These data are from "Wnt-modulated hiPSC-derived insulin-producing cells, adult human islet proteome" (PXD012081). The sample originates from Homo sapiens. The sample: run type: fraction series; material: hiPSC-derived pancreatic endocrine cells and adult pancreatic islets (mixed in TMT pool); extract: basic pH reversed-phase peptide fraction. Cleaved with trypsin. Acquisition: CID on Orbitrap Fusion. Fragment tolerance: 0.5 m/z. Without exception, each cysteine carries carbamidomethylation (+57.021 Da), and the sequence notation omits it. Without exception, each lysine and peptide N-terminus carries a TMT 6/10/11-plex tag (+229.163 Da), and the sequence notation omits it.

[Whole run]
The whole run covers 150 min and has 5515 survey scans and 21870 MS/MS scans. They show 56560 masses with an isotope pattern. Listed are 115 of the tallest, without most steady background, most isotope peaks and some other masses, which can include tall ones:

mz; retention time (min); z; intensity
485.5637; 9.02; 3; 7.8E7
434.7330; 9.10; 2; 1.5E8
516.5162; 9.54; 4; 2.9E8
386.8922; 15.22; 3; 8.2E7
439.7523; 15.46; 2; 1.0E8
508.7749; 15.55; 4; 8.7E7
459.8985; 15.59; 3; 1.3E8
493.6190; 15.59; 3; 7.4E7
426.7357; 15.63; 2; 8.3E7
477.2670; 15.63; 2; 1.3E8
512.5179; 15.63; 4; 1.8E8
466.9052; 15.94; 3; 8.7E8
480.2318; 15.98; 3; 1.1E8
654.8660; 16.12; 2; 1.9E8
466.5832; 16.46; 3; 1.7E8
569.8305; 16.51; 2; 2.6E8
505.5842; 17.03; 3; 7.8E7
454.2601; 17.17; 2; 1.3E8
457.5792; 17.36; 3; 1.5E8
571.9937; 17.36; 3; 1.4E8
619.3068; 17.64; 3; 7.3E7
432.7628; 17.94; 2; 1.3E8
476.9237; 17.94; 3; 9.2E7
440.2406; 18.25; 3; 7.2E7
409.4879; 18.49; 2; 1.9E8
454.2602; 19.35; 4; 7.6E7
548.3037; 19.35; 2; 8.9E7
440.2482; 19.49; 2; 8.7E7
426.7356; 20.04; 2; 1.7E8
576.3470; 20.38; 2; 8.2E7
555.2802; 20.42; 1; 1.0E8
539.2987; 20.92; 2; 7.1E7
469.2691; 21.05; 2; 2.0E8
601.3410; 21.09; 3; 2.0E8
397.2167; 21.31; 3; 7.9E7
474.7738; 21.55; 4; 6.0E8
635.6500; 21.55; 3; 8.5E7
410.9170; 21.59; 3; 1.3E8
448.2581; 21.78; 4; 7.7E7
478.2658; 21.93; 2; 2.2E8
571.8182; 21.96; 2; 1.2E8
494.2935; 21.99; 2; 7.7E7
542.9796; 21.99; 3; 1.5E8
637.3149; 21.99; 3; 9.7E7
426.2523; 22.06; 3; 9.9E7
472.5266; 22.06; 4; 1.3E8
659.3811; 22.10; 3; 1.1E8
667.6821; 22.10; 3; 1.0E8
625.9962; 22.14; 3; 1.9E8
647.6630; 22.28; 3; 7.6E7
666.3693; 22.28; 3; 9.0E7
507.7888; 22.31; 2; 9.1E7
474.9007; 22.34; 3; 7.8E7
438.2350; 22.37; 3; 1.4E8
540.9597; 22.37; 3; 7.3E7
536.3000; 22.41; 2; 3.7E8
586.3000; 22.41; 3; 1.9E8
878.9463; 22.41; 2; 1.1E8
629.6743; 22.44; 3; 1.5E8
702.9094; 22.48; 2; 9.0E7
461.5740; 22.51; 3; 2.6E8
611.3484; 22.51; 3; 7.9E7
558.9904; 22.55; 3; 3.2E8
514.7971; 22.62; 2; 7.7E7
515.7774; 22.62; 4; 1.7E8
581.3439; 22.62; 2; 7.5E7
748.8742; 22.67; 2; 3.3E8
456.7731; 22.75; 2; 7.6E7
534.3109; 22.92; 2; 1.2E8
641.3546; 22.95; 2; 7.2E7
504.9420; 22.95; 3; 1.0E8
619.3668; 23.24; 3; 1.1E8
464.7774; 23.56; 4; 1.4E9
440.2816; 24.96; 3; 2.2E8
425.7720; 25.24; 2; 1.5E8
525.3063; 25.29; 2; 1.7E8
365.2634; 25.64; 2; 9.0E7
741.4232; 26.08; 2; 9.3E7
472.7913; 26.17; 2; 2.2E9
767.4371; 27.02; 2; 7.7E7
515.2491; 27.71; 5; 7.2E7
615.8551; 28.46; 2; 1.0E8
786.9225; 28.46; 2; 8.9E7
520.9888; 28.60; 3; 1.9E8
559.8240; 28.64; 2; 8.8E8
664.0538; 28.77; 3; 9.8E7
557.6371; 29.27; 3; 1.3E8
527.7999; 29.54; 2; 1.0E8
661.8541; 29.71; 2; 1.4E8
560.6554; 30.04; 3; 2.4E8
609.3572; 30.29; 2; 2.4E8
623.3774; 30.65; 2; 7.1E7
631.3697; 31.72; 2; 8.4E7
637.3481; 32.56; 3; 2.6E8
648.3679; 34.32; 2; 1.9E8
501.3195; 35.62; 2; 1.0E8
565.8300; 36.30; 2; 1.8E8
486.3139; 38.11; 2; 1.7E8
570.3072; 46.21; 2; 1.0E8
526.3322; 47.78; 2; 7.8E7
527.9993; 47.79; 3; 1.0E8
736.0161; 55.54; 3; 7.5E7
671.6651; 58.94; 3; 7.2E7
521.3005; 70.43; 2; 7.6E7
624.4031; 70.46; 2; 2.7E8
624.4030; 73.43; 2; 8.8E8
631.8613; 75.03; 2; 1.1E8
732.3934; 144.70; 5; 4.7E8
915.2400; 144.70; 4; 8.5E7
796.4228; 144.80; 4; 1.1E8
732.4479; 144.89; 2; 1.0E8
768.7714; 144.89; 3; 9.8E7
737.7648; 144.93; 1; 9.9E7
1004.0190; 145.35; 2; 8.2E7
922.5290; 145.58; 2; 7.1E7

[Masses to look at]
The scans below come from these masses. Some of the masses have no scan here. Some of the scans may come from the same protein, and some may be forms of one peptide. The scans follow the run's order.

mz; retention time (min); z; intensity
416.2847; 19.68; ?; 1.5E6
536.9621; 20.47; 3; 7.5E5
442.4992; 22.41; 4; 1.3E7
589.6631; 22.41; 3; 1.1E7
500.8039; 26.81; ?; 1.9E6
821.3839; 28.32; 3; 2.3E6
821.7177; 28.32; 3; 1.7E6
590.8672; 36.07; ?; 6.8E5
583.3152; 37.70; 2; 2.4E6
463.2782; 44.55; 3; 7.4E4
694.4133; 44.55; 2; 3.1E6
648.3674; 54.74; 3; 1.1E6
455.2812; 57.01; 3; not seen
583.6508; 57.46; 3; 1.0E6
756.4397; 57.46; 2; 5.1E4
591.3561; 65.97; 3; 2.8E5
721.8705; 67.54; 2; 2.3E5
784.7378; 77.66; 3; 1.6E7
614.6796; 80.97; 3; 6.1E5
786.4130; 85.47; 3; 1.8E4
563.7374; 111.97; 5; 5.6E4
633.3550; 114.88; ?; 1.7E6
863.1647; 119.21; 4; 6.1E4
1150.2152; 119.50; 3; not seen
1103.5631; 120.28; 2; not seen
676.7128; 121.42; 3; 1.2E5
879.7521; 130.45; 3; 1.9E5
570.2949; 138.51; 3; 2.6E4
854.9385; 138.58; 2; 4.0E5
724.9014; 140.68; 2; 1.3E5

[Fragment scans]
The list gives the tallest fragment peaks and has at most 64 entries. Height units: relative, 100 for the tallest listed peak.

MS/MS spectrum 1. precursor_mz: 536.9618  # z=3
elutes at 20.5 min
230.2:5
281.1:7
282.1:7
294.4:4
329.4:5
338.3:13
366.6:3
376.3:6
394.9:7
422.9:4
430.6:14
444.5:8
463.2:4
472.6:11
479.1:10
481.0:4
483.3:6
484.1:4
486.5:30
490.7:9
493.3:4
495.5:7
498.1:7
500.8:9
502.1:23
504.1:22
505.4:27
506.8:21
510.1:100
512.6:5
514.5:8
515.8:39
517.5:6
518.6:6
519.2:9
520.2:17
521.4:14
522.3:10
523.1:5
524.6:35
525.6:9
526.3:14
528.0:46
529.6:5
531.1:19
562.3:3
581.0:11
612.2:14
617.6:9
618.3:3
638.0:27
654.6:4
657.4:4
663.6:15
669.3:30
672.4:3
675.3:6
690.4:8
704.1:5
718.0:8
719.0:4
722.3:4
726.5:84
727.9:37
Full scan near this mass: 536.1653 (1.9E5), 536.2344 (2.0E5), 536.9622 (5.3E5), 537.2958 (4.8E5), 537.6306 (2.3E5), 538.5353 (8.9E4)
Ions assigned:
mz,ion
562.3,y4
722.3,y5 +C
444.5,b5++
524.6,b6++ +C
581.0,b7++ +L
638.0,b8++ +N
718.0,b9++ +C
531.1,prec-H2O+++
Potential peptides:
1. KSGGVCLNCR	confident, 99%
Protein: Netrin-1 (NTN1, O95631)

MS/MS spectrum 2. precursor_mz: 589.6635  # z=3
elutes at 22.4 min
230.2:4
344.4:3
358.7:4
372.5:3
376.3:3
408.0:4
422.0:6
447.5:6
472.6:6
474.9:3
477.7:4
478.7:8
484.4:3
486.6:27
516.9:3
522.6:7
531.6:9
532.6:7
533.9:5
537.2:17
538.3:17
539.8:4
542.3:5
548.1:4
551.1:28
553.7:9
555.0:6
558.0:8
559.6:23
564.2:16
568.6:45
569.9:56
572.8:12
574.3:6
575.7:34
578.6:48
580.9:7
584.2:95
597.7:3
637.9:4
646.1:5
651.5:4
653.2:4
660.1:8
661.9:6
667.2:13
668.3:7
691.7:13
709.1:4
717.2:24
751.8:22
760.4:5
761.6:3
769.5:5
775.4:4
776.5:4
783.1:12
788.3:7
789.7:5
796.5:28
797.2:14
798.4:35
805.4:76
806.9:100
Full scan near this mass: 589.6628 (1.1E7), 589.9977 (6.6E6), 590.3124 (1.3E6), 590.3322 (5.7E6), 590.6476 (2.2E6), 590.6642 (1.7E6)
Ions assigned:
mz,ion
667.2,y5
796.5,y6 +E
691.7,y9++ +KVE
486.6,b4++
551.1,b5++ +E
660.1,b7++ +AF
717.2,b8++ +N
668.3,y5 isotope
Potential peptides:
1. RKVEEAFNCR	confident, 98%
Protein: Thimet oligopeptidase (THOP1, P52888)

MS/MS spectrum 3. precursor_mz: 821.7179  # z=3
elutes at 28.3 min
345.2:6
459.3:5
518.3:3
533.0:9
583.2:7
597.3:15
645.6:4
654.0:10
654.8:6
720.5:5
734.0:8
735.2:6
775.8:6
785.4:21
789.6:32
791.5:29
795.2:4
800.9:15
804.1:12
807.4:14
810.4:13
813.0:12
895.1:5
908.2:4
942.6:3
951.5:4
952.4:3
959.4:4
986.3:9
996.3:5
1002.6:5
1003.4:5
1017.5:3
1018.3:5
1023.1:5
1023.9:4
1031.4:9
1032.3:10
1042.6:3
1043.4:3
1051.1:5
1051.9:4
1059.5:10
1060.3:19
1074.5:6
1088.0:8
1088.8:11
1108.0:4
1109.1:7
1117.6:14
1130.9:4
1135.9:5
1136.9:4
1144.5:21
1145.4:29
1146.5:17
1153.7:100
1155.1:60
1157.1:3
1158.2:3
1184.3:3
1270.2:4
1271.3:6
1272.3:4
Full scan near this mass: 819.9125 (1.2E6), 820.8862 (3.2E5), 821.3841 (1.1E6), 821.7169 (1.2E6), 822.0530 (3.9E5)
Ions assigned:
mz,ion
996.3,y8
1002.6,y14++
1059.5,y15++ +N
345.2,b1 +D
459.3,b2 +N
597.3,b6++
654.0,b7++ +N
734.0,b8++ +C
908.2,b11++ +TCS
951.5,b12++ +S
1031.4,b13++ +C
1088.0,b14++ +L
1144.5,b15++ +L
518.3,a3
Potential peptides:
1. DNSCKENCTCSSCLLR at M+1	confident, 99%
Protein: Ectodysplasin-A receptor-associated adapter protein (EDARADD, Q8WWZ3)

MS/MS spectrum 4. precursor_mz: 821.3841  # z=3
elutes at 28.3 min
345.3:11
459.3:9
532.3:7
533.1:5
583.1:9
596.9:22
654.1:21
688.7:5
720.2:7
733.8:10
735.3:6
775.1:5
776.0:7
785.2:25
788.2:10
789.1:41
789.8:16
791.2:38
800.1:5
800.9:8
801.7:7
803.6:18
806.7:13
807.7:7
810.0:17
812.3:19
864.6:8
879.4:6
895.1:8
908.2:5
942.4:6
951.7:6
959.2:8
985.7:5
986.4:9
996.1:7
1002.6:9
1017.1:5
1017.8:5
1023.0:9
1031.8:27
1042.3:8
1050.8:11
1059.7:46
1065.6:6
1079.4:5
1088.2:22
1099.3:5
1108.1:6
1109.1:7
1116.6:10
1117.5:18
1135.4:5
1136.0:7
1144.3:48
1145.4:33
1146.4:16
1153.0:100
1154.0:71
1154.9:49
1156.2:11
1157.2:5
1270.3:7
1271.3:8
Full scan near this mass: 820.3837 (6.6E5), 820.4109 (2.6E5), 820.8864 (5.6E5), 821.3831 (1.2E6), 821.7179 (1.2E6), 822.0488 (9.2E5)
Ions assigned:
mz,ion
735.3,y6
959.2,y13++
1002.6,y14++ +S
1059.7,y15++ +N
345.3,b1 +D
459.3,b2 +N
532.3,b5++ +SCK
596.9,b6++ +E
654.1,b7++ +N
733.8,b8++ +C
864.6,b10++ +TC
908.2,b11++ +S
951.7,b12++ +S
1031.8,b13++ +C
1088.2,b14++ +L
1144.3,b15++ +L
942.4,b12-H2O++
Potential peptides:
1. DNSCKENCTCSSCLLR	confident, 99%
Protein: Ectodysplasin-A receptor-associated adapter protein (EDARADD, Q8WWZ3)

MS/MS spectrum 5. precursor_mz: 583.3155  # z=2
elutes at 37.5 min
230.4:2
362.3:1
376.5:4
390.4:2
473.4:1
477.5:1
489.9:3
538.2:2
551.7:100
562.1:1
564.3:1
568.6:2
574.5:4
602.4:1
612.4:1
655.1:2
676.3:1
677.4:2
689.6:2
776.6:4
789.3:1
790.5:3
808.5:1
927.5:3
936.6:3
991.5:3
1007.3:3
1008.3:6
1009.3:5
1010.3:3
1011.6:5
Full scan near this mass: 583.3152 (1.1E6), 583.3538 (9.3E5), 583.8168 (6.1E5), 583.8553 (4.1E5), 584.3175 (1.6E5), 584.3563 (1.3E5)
Ions assigned:
mz,ion
676.3,b4
991.5,b6 +WE
574.5,prec-H2O++
Potential peptides:
1. M(ox)SVIWER	probable, 90%
Protein: Dihydropyrimidinase-related protein 5 (DPYSL5, Q9BPU6)

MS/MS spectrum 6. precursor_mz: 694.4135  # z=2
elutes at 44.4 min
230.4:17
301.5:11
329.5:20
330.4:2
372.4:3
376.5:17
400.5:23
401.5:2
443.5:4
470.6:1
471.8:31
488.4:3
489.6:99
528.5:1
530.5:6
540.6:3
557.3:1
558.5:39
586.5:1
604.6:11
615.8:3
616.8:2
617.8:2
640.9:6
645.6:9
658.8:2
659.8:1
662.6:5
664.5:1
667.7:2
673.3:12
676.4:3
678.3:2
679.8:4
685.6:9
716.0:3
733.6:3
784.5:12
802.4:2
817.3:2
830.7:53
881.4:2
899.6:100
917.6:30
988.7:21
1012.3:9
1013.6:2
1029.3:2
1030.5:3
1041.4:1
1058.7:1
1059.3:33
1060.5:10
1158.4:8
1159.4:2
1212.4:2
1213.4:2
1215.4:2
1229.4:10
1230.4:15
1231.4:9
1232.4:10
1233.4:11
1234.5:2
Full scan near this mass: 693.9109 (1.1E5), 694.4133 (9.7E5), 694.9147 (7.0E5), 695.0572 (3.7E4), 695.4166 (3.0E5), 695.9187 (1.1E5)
Ions assigned:
mz,ion
376.5,y1 +K
489.6,y2 +I
604.6,y3 +D
733.6,y4 +E
830.7,y5 +P
917.6,y6 +S
988.7,y7 +A
329.5,b1 +V
400.5,b2 +A
558.5,b4 +AS
784.5,b6 +PE
899.6,b7 +D
540.6,b4-H2O
301.5,a1
372.4,a2
443.5,a3
471.8,b3 or y2-H2O
685.6,prec-H2O++
401.5,b2 isotope
Potential peptides:
1. VAASPEDIK	confident, 99%
Protein: Small ribosomal subunit protein mS27 (MRPS27, Q92552)

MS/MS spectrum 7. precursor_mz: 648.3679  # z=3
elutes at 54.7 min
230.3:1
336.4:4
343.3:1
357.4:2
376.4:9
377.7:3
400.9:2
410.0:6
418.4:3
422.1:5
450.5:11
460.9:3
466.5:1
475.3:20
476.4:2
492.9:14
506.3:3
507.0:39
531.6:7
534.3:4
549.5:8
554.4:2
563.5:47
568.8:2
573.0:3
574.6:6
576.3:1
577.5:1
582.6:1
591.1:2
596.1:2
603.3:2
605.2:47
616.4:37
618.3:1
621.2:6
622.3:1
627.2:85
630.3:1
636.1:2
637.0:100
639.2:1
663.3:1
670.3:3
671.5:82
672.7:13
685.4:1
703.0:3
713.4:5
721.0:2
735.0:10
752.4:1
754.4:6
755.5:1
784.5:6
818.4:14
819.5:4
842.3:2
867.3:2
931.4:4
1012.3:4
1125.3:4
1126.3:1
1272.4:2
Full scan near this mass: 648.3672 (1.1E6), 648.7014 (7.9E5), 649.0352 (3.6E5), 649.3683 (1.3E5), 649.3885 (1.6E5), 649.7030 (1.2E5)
Ions assigned:
mz,ion
376.4,y1 +K
475.3,y2 +V
671.5,y4 +PV
336.4,y4++
818.4,y5 +M(ox)
410.0,y5++
713.4,b4
842.3,b5 +E
450.5,b6++ +G
1012.3,b7 +L
507.0,b7++
563.5,b8++ +L
637.0,b9++ +M(ox)
735.0,b11++ +PV
476.4,y2 isotope
672.7,y4 isotope
819.5,y5 isotope
Potential peptides:
1. QAM(ox)HEGLLM(ox)PVVK	confident, 99%
Protein: DNA polymerase delta catalytic subunit (POLD1, P28340)

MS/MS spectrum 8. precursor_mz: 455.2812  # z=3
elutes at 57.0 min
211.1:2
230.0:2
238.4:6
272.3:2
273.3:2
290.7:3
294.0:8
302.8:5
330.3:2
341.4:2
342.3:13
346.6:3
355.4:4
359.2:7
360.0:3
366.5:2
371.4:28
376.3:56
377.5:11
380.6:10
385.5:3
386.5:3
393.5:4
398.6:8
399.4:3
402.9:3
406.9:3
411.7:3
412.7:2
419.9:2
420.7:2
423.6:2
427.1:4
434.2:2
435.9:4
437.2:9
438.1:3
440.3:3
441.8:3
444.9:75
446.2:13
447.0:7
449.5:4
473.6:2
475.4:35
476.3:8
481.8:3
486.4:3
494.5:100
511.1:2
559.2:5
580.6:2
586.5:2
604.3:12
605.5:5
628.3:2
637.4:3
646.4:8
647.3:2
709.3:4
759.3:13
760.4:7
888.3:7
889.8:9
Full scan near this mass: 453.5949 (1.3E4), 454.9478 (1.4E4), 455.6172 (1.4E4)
Ions assigned:
mz,ion
376.3,y1 +K
475.4,y2 +V
604.3,y3 +E
402.9,y5++ +SI
559.2,b3 +ETV
646.4,b4 +S
759.3,b5 +I
380.6,b5++
444.9,b6++ +E
494.5,b7++ +V
628.3,b4-H2O
371.4,b5-H2O++
377.5,y1 isotope
476.3,y2 isotope
605.5,y3 isotope
647.3,b4 isotope
760.4,b5 isotope
Potential peptides:
1. ETVSIEVK at M+1	probable, 85%
2. anything else	unlikely, 15%
Protein: Methyl-CpG-binding protein 2 (MECP2, P51608)

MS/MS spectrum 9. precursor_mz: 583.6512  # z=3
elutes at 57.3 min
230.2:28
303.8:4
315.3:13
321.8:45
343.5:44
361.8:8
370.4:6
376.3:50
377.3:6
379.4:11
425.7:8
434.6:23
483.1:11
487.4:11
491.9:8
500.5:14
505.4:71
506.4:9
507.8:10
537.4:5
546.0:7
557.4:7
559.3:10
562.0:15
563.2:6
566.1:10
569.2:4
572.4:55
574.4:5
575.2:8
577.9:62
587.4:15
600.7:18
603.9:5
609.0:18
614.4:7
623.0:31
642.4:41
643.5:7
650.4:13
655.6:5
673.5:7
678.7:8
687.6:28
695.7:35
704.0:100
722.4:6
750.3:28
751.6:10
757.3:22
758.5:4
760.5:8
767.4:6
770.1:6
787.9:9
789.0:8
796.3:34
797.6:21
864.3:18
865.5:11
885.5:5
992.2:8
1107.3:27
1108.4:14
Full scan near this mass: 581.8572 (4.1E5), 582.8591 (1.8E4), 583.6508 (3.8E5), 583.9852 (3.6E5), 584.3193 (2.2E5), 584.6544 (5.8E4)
Ions assigned:
mz,ion
376.3,y1 +K
505.4,y2 +E
642.4,y3 +H
321.8,y3++
757.3,y4 +D
379.4,y4++
885.5,y5 +Q
500.5,y6++ +N
655.6,y8++ +FY
704.0,y9++ +P
343.5,b1 +L
587.4,b3 +PF
750.3,b4 +Y
864.3,b5 +N
623.0,b8++ +QDH
687.6,b9++ +E
487.4,y2-H2O
315.3,a1
559.3,a3
722.4,a4
577.9,prec-H2O+++
377.3,y1 isotope
506.4,y2 isotope
643.5,y3 isotope
758.5,y4 isotope
Potential peptides:
1. LPFYNQDHEK	confident, 99%
Protein: RAC-alpha serine/threonine-protein kinase (AKT1, P31749) (or a close relative)

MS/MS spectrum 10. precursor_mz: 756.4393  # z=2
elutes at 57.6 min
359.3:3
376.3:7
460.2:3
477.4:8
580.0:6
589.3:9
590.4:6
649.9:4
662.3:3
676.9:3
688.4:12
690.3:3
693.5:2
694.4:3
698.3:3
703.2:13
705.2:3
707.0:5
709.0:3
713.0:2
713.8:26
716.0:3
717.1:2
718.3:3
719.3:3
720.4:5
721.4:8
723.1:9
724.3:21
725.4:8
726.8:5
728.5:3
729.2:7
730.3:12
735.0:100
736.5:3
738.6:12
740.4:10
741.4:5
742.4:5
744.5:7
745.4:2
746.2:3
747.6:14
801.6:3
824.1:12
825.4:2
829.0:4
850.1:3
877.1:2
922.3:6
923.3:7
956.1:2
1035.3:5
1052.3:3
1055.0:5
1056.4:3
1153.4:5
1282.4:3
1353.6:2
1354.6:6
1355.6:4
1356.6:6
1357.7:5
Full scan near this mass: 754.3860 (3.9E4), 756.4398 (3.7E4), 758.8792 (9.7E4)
Ions assigned:
mz,ion
376.3,y1 +K
477.4,y2 +T
589.3,b3 +ETE
688.4,b4 +V
922.3,b6 +AY
747.6,prec-H2O++
Potential peptides:
1. ETEVAYITK	confident, 99%
Protein: FRAS1-related extracellular matrix protein 1 (FREM1, Q5H8C1)

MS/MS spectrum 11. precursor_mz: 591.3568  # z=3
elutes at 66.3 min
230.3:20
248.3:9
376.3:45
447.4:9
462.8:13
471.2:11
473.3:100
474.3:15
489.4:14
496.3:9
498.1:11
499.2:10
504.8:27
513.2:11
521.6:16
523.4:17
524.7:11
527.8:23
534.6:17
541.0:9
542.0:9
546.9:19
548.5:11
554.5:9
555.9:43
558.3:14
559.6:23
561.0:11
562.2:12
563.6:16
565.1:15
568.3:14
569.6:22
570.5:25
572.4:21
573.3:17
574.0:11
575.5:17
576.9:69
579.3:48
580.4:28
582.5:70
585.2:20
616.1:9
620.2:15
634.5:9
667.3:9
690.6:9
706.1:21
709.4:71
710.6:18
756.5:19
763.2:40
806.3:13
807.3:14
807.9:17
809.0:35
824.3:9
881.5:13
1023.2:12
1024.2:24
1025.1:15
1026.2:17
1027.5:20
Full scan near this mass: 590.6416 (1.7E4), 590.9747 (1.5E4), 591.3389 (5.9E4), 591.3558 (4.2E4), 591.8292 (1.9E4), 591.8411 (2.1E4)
Ions assigned: none made
Potential peptides: no confident match

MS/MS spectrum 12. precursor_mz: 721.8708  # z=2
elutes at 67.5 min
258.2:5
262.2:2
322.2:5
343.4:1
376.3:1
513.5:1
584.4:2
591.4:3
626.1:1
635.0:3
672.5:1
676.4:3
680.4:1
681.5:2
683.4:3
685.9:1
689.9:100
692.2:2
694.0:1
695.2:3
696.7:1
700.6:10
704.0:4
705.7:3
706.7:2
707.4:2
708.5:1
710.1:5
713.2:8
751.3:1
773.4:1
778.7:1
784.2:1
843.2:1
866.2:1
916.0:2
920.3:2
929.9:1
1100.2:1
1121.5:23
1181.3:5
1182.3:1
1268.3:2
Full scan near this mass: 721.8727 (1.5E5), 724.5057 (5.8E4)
Ions assigned:
mz,ion
322.2,y2 +M(ox)R
683.4,b5
1121.5,b8 +CYD
Potential peptides:
1. IGLAVCYDM(ox)R	confident, 99%
Protein: Deaminated glutathione amidase (NIT1, Q86X76)

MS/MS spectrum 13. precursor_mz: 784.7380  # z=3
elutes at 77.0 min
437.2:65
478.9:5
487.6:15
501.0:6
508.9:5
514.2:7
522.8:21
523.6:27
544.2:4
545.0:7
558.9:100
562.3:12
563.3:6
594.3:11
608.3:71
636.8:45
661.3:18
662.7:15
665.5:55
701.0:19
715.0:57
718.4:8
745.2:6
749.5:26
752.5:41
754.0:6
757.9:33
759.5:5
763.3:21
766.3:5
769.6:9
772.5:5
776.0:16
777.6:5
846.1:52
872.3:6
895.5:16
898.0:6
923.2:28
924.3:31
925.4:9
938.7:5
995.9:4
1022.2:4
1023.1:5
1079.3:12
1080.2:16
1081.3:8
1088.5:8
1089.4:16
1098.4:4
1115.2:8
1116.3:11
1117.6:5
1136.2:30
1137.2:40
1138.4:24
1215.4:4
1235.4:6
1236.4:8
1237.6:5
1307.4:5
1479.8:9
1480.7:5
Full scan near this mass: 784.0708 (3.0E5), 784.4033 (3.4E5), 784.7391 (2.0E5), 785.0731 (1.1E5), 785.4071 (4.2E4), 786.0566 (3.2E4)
Ions assigned: none made
Potential peptides: no reliable match

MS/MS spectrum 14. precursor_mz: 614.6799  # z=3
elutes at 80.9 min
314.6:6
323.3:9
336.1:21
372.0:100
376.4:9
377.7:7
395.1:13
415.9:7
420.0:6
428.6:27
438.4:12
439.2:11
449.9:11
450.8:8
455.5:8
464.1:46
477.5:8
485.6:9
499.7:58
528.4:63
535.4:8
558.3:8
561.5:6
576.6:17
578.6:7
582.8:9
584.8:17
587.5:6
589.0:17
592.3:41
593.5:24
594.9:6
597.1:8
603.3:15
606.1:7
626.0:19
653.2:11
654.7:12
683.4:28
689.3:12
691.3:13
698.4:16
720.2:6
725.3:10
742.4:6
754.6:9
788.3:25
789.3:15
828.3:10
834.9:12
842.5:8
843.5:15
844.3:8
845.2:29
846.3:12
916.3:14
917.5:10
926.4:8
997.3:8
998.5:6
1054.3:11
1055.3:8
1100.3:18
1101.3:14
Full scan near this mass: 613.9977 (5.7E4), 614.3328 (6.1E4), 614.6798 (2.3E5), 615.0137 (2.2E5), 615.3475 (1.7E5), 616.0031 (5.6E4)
Ions assigned:
mz,ion
592.3,y5
691.3,y6 +V
788.3,y7 +P
395.1,y7++
845.2,y8 +G
916.3,y9 +A
742.4,b4
372.0,b4++
926.4,b6 +LA
464.1,b6++
499.7,b7++ +A
576.6,b9++ +GP
626.0,b10++ +V
654.7,b11++ +G
754.6,b13++ +SL
834.9,b14++ +C
725.3,b4-NH3
789.3,y7 isotope
846.3,y8 isotope
Potential peptides:
1. RLQDLAAGPVGSLCR	confident, 99%
Protein: Protein NCBP2AS2 (NCBP2AS2, Q69YL0)

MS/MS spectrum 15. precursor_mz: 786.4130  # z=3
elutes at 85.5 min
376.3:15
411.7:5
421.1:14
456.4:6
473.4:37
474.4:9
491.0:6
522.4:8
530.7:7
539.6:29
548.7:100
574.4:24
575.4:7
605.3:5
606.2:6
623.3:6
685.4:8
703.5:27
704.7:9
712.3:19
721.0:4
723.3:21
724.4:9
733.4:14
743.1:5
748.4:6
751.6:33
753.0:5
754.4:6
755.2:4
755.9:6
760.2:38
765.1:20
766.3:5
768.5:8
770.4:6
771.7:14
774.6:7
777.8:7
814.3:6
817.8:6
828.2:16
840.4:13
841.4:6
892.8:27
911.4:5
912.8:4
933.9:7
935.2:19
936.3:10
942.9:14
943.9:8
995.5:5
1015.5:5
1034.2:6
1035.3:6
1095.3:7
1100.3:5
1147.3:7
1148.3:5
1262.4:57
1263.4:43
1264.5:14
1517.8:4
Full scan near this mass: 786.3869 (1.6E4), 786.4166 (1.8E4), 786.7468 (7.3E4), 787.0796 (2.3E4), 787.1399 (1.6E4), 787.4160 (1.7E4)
Ions assigned:
mz,ion
376.3,y1 +K
473.4,y2 +P
703.5,y4 +ET
840.4,y5 +H
421.1,y5++
911.4,y6 +A
548.7,y8++ +PS
712.3,y11++ +VID
723.3,b4
1262.4,b9
1517.8,b12 +PSA
828.2,b13++ +H
892.8,b14++ +E
942.9,b15++ +T
685.4,y4-H2O
933.9,b15-H2O++
574.4,y3 or b8++
935.2,y15++ or b6
474.4,y2 isotope
724.4,b4 isotope
841.4,y5 isotope
1263.4,b9 isotope
Potential peptides:
1. VCAYPDVIDPSAHETPK	confident, 99%
Protein: WD repeat-containing protein 47 (WDR47, O94967)

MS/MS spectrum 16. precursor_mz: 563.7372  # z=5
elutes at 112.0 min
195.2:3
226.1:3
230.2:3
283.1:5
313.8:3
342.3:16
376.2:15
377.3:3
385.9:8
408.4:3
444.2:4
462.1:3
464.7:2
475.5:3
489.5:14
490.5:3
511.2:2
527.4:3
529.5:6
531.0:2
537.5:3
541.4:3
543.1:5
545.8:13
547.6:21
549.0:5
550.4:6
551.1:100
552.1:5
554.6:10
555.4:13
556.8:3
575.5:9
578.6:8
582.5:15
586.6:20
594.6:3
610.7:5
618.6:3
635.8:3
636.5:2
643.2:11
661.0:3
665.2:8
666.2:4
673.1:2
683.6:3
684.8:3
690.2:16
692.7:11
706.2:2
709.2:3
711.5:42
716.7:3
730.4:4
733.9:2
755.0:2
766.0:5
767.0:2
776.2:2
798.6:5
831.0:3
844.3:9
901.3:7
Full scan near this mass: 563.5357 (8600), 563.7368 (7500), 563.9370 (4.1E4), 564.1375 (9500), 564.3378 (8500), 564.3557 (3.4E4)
Ions assigned:
mz,ion
376.2,y1 +K
489.5,y2 +I
342.3,y4++ +GH
578.6,y6++ +KD
692.7,y8++ +LD
766.0,y9++ +M(ox)
586.6,b6++
643.2,b7++ +L
711.5,b12+++
377.3,y1 isotope
490.5,y2 isotope
Potential peptides:
1. DLKLENLM(ox)LDKDGHIK	probable, 85%
2. DIKLENLM(ox)LDKDGHIK	unlikely, 10%
Protein: RAC-alpha serine/threonine-protein kinase (AKT1, P31749) (or a close relative)

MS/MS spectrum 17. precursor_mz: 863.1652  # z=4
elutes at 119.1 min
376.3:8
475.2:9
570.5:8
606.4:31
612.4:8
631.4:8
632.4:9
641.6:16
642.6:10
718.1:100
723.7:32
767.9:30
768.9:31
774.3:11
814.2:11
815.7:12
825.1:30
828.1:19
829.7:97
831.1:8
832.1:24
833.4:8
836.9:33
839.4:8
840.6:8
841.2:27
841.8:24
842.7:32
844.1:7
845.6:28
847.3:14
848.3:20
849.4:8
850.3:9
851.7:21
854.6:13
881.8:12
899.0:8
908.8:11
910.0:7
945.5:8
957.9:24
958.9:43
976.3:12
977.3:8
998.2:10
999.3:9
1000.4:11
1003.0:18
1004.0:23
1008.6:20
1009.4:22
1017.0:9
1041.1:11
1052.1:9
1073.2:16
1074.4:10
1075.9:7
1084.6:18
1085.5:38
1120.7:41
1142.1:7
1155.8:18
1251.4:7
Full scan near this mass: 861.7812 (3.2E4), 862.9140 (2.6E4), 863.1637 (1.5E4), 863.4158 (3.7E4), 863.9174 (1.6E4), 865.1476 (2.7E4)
Ions assigned:
mz,ion
612.4,y11++
767.9,y14++ +TPL
881.8,y16++ +NI
945.5,y17++ +Q
1003.0,y18++ +D
1084.6,y19++ +Y
723.7,y19+++
1155.8,y21++ +AA
847.3,b7
957.9,b16++
1008.6,b17++ +T
475.2,y4-NH3
631.4,a5
Potential peptides:
1. LASTGTSEYAAYDQNITPLHTDFSGSSTER at M+1	probable, 85%
2. anything else	unlikely, 15%
Protein: Integrator complex subunit 14 (INTS14, Q96SY0)

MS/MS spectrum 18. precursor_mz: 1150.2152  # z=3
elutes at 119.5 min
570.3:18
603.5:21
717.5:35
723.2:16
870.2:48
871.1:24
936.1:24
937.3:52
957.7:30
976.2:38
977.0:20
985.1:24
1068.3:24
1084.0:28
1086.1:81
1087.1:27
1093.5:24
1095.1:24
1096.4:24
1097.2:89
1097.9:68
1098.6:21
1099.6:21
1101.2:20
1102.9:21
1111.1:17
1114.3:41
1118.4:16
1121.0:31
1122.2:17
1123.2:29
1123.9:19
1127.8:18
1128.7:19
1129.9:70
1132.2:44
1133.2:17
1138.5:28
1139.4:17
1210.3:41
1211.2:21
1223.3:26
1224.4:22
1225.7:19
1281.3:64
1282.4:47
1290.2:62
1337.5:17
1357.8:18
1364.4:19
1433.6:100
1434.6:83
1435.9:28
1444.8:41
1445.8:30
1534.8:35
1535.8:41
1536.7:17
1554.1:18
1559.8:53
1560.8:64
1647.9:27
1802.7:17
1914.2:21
Ions assigned:
mz,ion
723.2,y7
870.2,y8 +F
985.1,y9 +D
1086.1,y10 +T
1223.3,y11 +H
1433.6,y13 +PL
1534.8,y14 +T
1554.1,y29++
976.2,b8
570.3,b9++ +Y
1210.3,b10 +A
1281.3,b11 +A
957.7,b16++
1290.2,b22++
1435.9,b25++ +FSG
1068.3,y10-H2O
871.1,y8 isotope
1087.1,y10 isotope
1211.2,b10 isotope
1224.4,y11 isotope
1282.4,b11 isotope
1434.6,y13 isotope
1535.8,y14 isotope
Potential peptides:
1. LASTGTSEYAAYDQNITPLHTDFSGSSTER	confident, 99%
Protein: Integrator complex subunit 14 (INTS14, Q96SY0)

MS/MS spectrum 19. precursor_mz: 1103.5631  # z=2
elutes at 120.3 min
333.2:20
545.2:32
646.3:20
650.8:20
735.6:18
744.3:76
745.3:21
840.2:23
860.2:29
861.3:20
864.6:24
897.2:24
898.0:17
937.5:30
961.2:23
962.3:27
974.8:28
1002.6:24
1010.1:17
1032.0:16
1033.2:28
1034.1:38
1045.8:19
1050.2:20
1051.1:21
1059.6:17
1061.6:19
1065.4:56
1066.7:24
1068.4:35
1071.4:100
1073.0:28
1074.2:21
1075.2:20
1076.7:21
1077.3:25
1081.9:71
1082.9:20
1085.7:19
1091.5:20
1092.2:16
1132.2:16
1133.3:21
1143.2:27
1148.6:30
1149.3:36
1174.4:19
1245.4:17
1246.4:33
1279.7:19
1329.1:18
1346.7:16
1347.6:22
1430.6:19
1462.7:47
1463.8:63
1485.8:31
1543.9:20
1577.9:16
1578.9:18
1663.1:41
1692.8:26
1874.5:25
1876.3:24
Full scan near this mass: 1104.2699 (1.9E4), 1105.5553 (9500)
Ions assigned:
mz,ion
333.2,y3 +TGR
545.2,y5 +PD
646.3,y6 +T
860.2,y8 +TL
961.2,y9 +T
1462.7,y13
1577.9,y14 +D
744.3,b5
1033.2,b7 +CE
1245.4,b9 +VL
1346.7,b10 +T
1430.6,b11-NH3
745.3,b5 isotope
861.3,y8 isotope
1578.9,y14 isotope
Potential peptides:
1. TLANDCEVLTTLTPDTGR	confident, 99%
Protein: 26S proteasome non-ATPase regulatory subunit 4 (PSMD4, P55036)

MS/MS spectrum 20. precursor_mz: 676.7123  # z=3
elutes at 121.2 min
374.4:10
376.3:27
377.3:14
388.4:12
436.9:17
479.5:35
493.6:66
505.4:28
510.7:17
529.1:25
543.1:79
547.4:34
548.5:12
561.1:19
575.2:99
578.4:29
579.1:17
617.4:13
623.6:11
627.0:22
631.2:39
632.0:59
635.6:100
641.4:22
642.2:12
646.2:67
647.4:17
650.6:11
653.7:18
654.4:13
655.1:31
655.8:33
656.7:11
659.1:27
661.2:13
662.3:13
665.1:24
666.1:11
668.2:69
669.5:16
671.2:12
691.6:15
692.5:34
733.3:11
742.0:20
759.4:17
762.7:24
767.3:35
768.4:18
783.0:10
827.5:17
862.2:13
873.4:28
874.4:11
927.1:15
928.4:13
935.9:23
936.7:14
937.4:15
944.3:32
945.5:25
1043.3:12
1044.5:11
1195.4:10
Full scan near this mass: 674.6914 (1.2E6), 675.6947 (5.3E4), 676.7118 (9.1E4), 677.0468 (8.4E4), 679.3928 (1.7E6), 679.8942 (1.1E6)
Ions assigned:
mz,ion
547.4,y5
646.2,y6 +V
759.4,y7 +L
873.4,y8 +N
944.3,y9 +A
1043.3,y10 +V
493.6,b6++
543.1,b7++ +V
578.4,b8++ +A
635.6,b9++ +N
691.6,b10++ +L
827.5,b13++ +VTA
529.1,y5-H2O
548.5,y5 isotope
874.4,y8 isotope
Potential peptides:
1. RDNCPLVANLVTASLR	confident, 99%
Protein: DNA polymerase delta catalytic subunit (POLD1, P28340)

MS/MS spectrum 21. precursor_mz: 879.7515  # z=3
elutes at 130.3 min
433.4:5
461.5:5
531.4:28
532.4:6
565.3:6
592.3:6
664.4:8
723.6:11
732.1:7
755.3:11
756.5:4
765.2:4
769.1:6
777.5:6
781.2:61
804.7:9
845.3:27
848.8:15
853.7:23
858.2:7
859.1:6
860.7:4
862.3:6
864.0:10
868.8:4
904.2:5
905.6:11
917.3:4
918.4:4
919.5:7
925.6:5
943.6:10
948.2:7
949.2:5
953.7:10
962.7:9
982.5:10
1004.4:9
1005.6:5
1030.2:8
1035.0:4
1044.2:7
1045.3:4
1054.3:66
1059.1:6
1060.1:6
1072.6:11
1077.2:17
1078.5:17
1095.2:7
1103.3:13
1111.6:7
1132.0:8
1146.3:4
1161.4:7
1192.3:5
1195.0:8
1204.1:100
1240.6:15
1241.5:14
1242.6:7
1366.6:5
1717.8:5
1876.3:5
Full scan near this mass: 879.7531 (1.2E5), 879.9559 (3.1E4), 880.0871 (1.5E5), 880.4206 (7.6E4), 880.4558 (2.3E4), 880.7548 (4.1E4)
Ions assigned:
mz,ion
1054.3,y18++
1111.6,y19++ +D
531.4,b3 +SVD
461.5,b6++ +FSR
723.6,b11++
781.2,b12++ +D
845.3,b13++ +E
962.7,b15++ +FS
1044.2,b16++ +Y
1072.6,b17++ +G
1146.3,b18++ +F
953.7,b15-H2O++
1035.0,b16-H2O++
532.4,b3 isotope
Potential peptides:
1. SVDFSRPQLGEDEFSYGFDGR	confident, 99%
Protein: Heterogeneous nuclear ribonucleoprotein U-like protein 2 (HNRNPUL2, Q1KMD3)

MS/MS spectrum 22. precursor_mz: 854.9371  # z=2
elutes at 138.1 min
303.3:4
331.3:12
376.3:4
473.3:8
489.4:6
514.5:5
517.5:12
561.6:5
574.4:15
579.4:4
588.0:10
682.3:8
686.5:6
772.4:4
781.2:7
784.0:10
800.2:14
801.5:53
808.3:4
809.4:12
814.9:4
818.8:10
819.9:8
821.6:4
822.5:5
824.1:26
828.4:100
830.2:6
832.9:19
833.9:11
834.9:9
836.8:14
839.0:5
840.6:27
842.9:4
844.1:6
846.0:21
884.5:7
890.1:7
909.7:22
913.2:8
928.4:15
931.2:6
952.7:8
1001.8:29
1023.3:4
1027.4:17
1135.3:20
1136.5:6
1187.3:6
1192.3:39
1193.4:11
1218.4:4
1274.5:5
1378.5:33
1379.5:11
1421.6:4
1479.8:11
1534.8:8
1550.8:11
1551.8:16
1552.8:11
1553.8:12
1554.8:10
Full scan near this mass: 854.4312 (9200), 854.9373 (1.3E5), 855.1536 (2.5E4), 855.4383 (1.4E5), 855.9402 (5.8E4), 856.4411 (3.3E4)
Ions assigned:
mz,ion
682.3,y5
781.2,y6 +V
1135.3,y9 +PEQ
1192.3,y10 +G
1378.5,y11 +W
331.3,b1 +T
574.4,b3 +WG
800.2,b5 +PE
928.4,b6 +Q
1027.4,b7 +V
1187.3,b8 +C
1274.5,b9 +S
1421.6,b10 +F
1534.8,b11 +L
303.3,a1
772.4,a5
846.0,prec-H2O++
1136.5,y9 isotope
1193.4,y10 isotope
1379.5,y11 isotope
Potential peptides:
1. TWGPEQVCSFLR	confident, 99%
Protein: Deoxynucleoside triphosphate triphosphohydrolase SAMHD1 (SAMHD1, Q9Y3Z3)

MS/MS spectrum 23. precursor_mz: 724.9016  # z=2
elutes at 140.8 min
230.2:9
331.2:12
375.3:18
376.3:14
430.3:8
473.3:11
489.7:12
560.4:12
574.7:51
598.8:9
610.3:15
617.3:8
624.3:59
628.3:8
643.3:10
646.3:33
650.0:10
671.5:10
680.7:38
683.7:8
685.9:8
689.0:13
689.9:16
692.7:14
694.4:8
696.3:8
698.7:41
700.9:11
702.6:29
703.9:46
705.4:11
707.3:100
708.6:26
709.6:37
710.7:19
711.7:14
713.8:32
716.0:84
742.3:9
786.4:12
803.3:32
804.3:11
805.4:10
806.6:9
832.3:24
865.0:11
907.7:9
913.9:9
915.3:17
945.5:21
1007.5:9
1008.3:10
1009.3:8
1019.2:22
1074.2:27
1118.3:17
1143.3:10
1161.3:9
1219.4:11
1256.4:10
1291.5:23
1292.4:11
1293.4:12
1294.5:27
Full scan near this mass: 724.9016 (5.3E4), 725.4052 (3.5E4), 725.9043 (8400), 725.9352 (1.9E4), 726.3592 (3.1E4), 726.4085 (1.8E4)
Ions assigned:
mz,ion
375.3,y3 +SIR
617.3,y5 +LE
803.3,y6 +W
1019.2,y8 +SE
1118.3,y9 +V
331.2,b1 +T
430.3,b2 +V
646.3,b4 +SE
832.3,b5 +W
945.5,b6 +L
1161.3,b8 +ES
915.3,y7-NH3
628.3,b4-H2O
1143.3,b8-H2O
1256.4,b9-H2O
716.0,prec-H2O++
804.3,y6 isotope
Potential peptides:
1. TVSEWLESIR	confident, 99%
Protein: Ephrin type-A receptor 1 (EPHA1, P21709)

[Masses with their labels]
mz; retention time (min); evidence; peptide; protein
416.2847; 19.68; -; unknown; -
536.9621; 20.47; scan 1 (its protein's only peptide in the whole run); KSGGVCLNCR; NTN1 (rests on one peptide)
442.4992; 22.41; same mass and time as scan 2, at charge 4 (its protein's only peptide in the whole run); RKVEEAFNCR; THOP1 (rests on one peptide)
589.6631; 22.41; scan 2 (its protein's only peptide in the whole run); RKVEEAFNCR; THOP1 (rests on one peptide)
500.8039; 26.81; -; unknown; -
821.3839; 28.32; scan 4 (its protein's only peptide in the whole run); DNSCKENCTCSSCLLR; EDARADD (rests on one peptide)
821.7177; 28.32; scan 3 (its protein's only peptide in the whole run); DNSCKENCTCSSCLLR at M+1; EDARADD (rests on one peptide)
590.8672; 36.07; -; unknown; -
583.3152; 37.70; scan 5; M(ox)SVIWER; DPYSL5
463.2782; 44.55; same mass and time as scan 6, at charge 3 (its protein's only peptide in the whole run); VAASPEDIK; MRPS27 (rests on one peptide)
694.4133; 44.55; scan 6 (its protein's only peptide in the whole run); VAASPEDIK; MRPS27 (rests on one peptide)
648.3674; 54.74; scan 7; QAM(ox)HEGLLM(ox)PVVK; POLD1
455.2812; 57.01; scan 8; ETVSIEVK at M+1; MECP2
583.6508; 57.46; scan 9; LPFYNQDHEK; AKT1 (or a close relative)
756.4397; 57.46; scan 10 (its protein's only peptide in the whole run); ETEVAYITK; FREM1 (rests on one peptide)
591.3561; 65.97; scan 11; unknown; -
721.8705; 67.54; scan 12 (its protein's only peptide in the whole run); IGLAVCYDM(ox)R; NIT1 (rests on one peptide)
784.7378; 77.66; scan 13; unknown; -
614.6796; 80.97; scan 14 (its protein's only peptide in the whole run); RLQDLAAGPVGSLCR; NCBP2AS2 (rests on one peptide)
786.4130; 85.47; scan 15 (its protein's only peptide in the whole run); VCAYPDVIDPSAHETPK; WDR47 (rests on one peptide)
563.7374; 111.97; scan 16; DLKLENLM(ox)LDKDGHIK; AKT1 (or a close relative)
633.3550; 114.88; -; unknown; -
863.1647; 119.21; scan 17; LASTGTSEYAAYDQNITPLHTDFSGSSTER at M+1; INTS14
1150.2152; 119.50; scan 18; LASTGTSEYAAYDQNITPLHTDFSGSSTER; INTS14
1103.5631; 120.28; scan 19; TLANDCEVLTTLTPDTGR; PSMD4
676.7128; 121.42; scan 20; RDNCPLVANLVTASLR; POLD1
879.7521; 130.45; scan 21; SVDFSRPQLGEDEFSYGFDGR; HNRNPUL2
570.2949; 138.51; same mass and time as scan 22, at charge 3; TWGPEQVCSFLR; SAMHD1
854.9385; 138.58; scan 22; TWGPEQVCSFLR; SAMHD1
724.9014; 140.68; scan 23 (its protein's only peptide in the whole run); TVSEWLESIR; EPHA1 (rests on one peptide)

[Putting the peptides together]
- Scans 7 and 20: 2 peptides of DNA polymerase delta catalytic subunit (POLD1, P28340). These scans cover residues 562-574 and 834-849 of its 1107 residues.
- Scans 9 and 16: 2 peptides of RAC-alpha serine/threonine-protein kinase (AKT1, P31749). These scans cover residues 274-289 and 347-356 of its 480 residues. Each could also come from a close relative.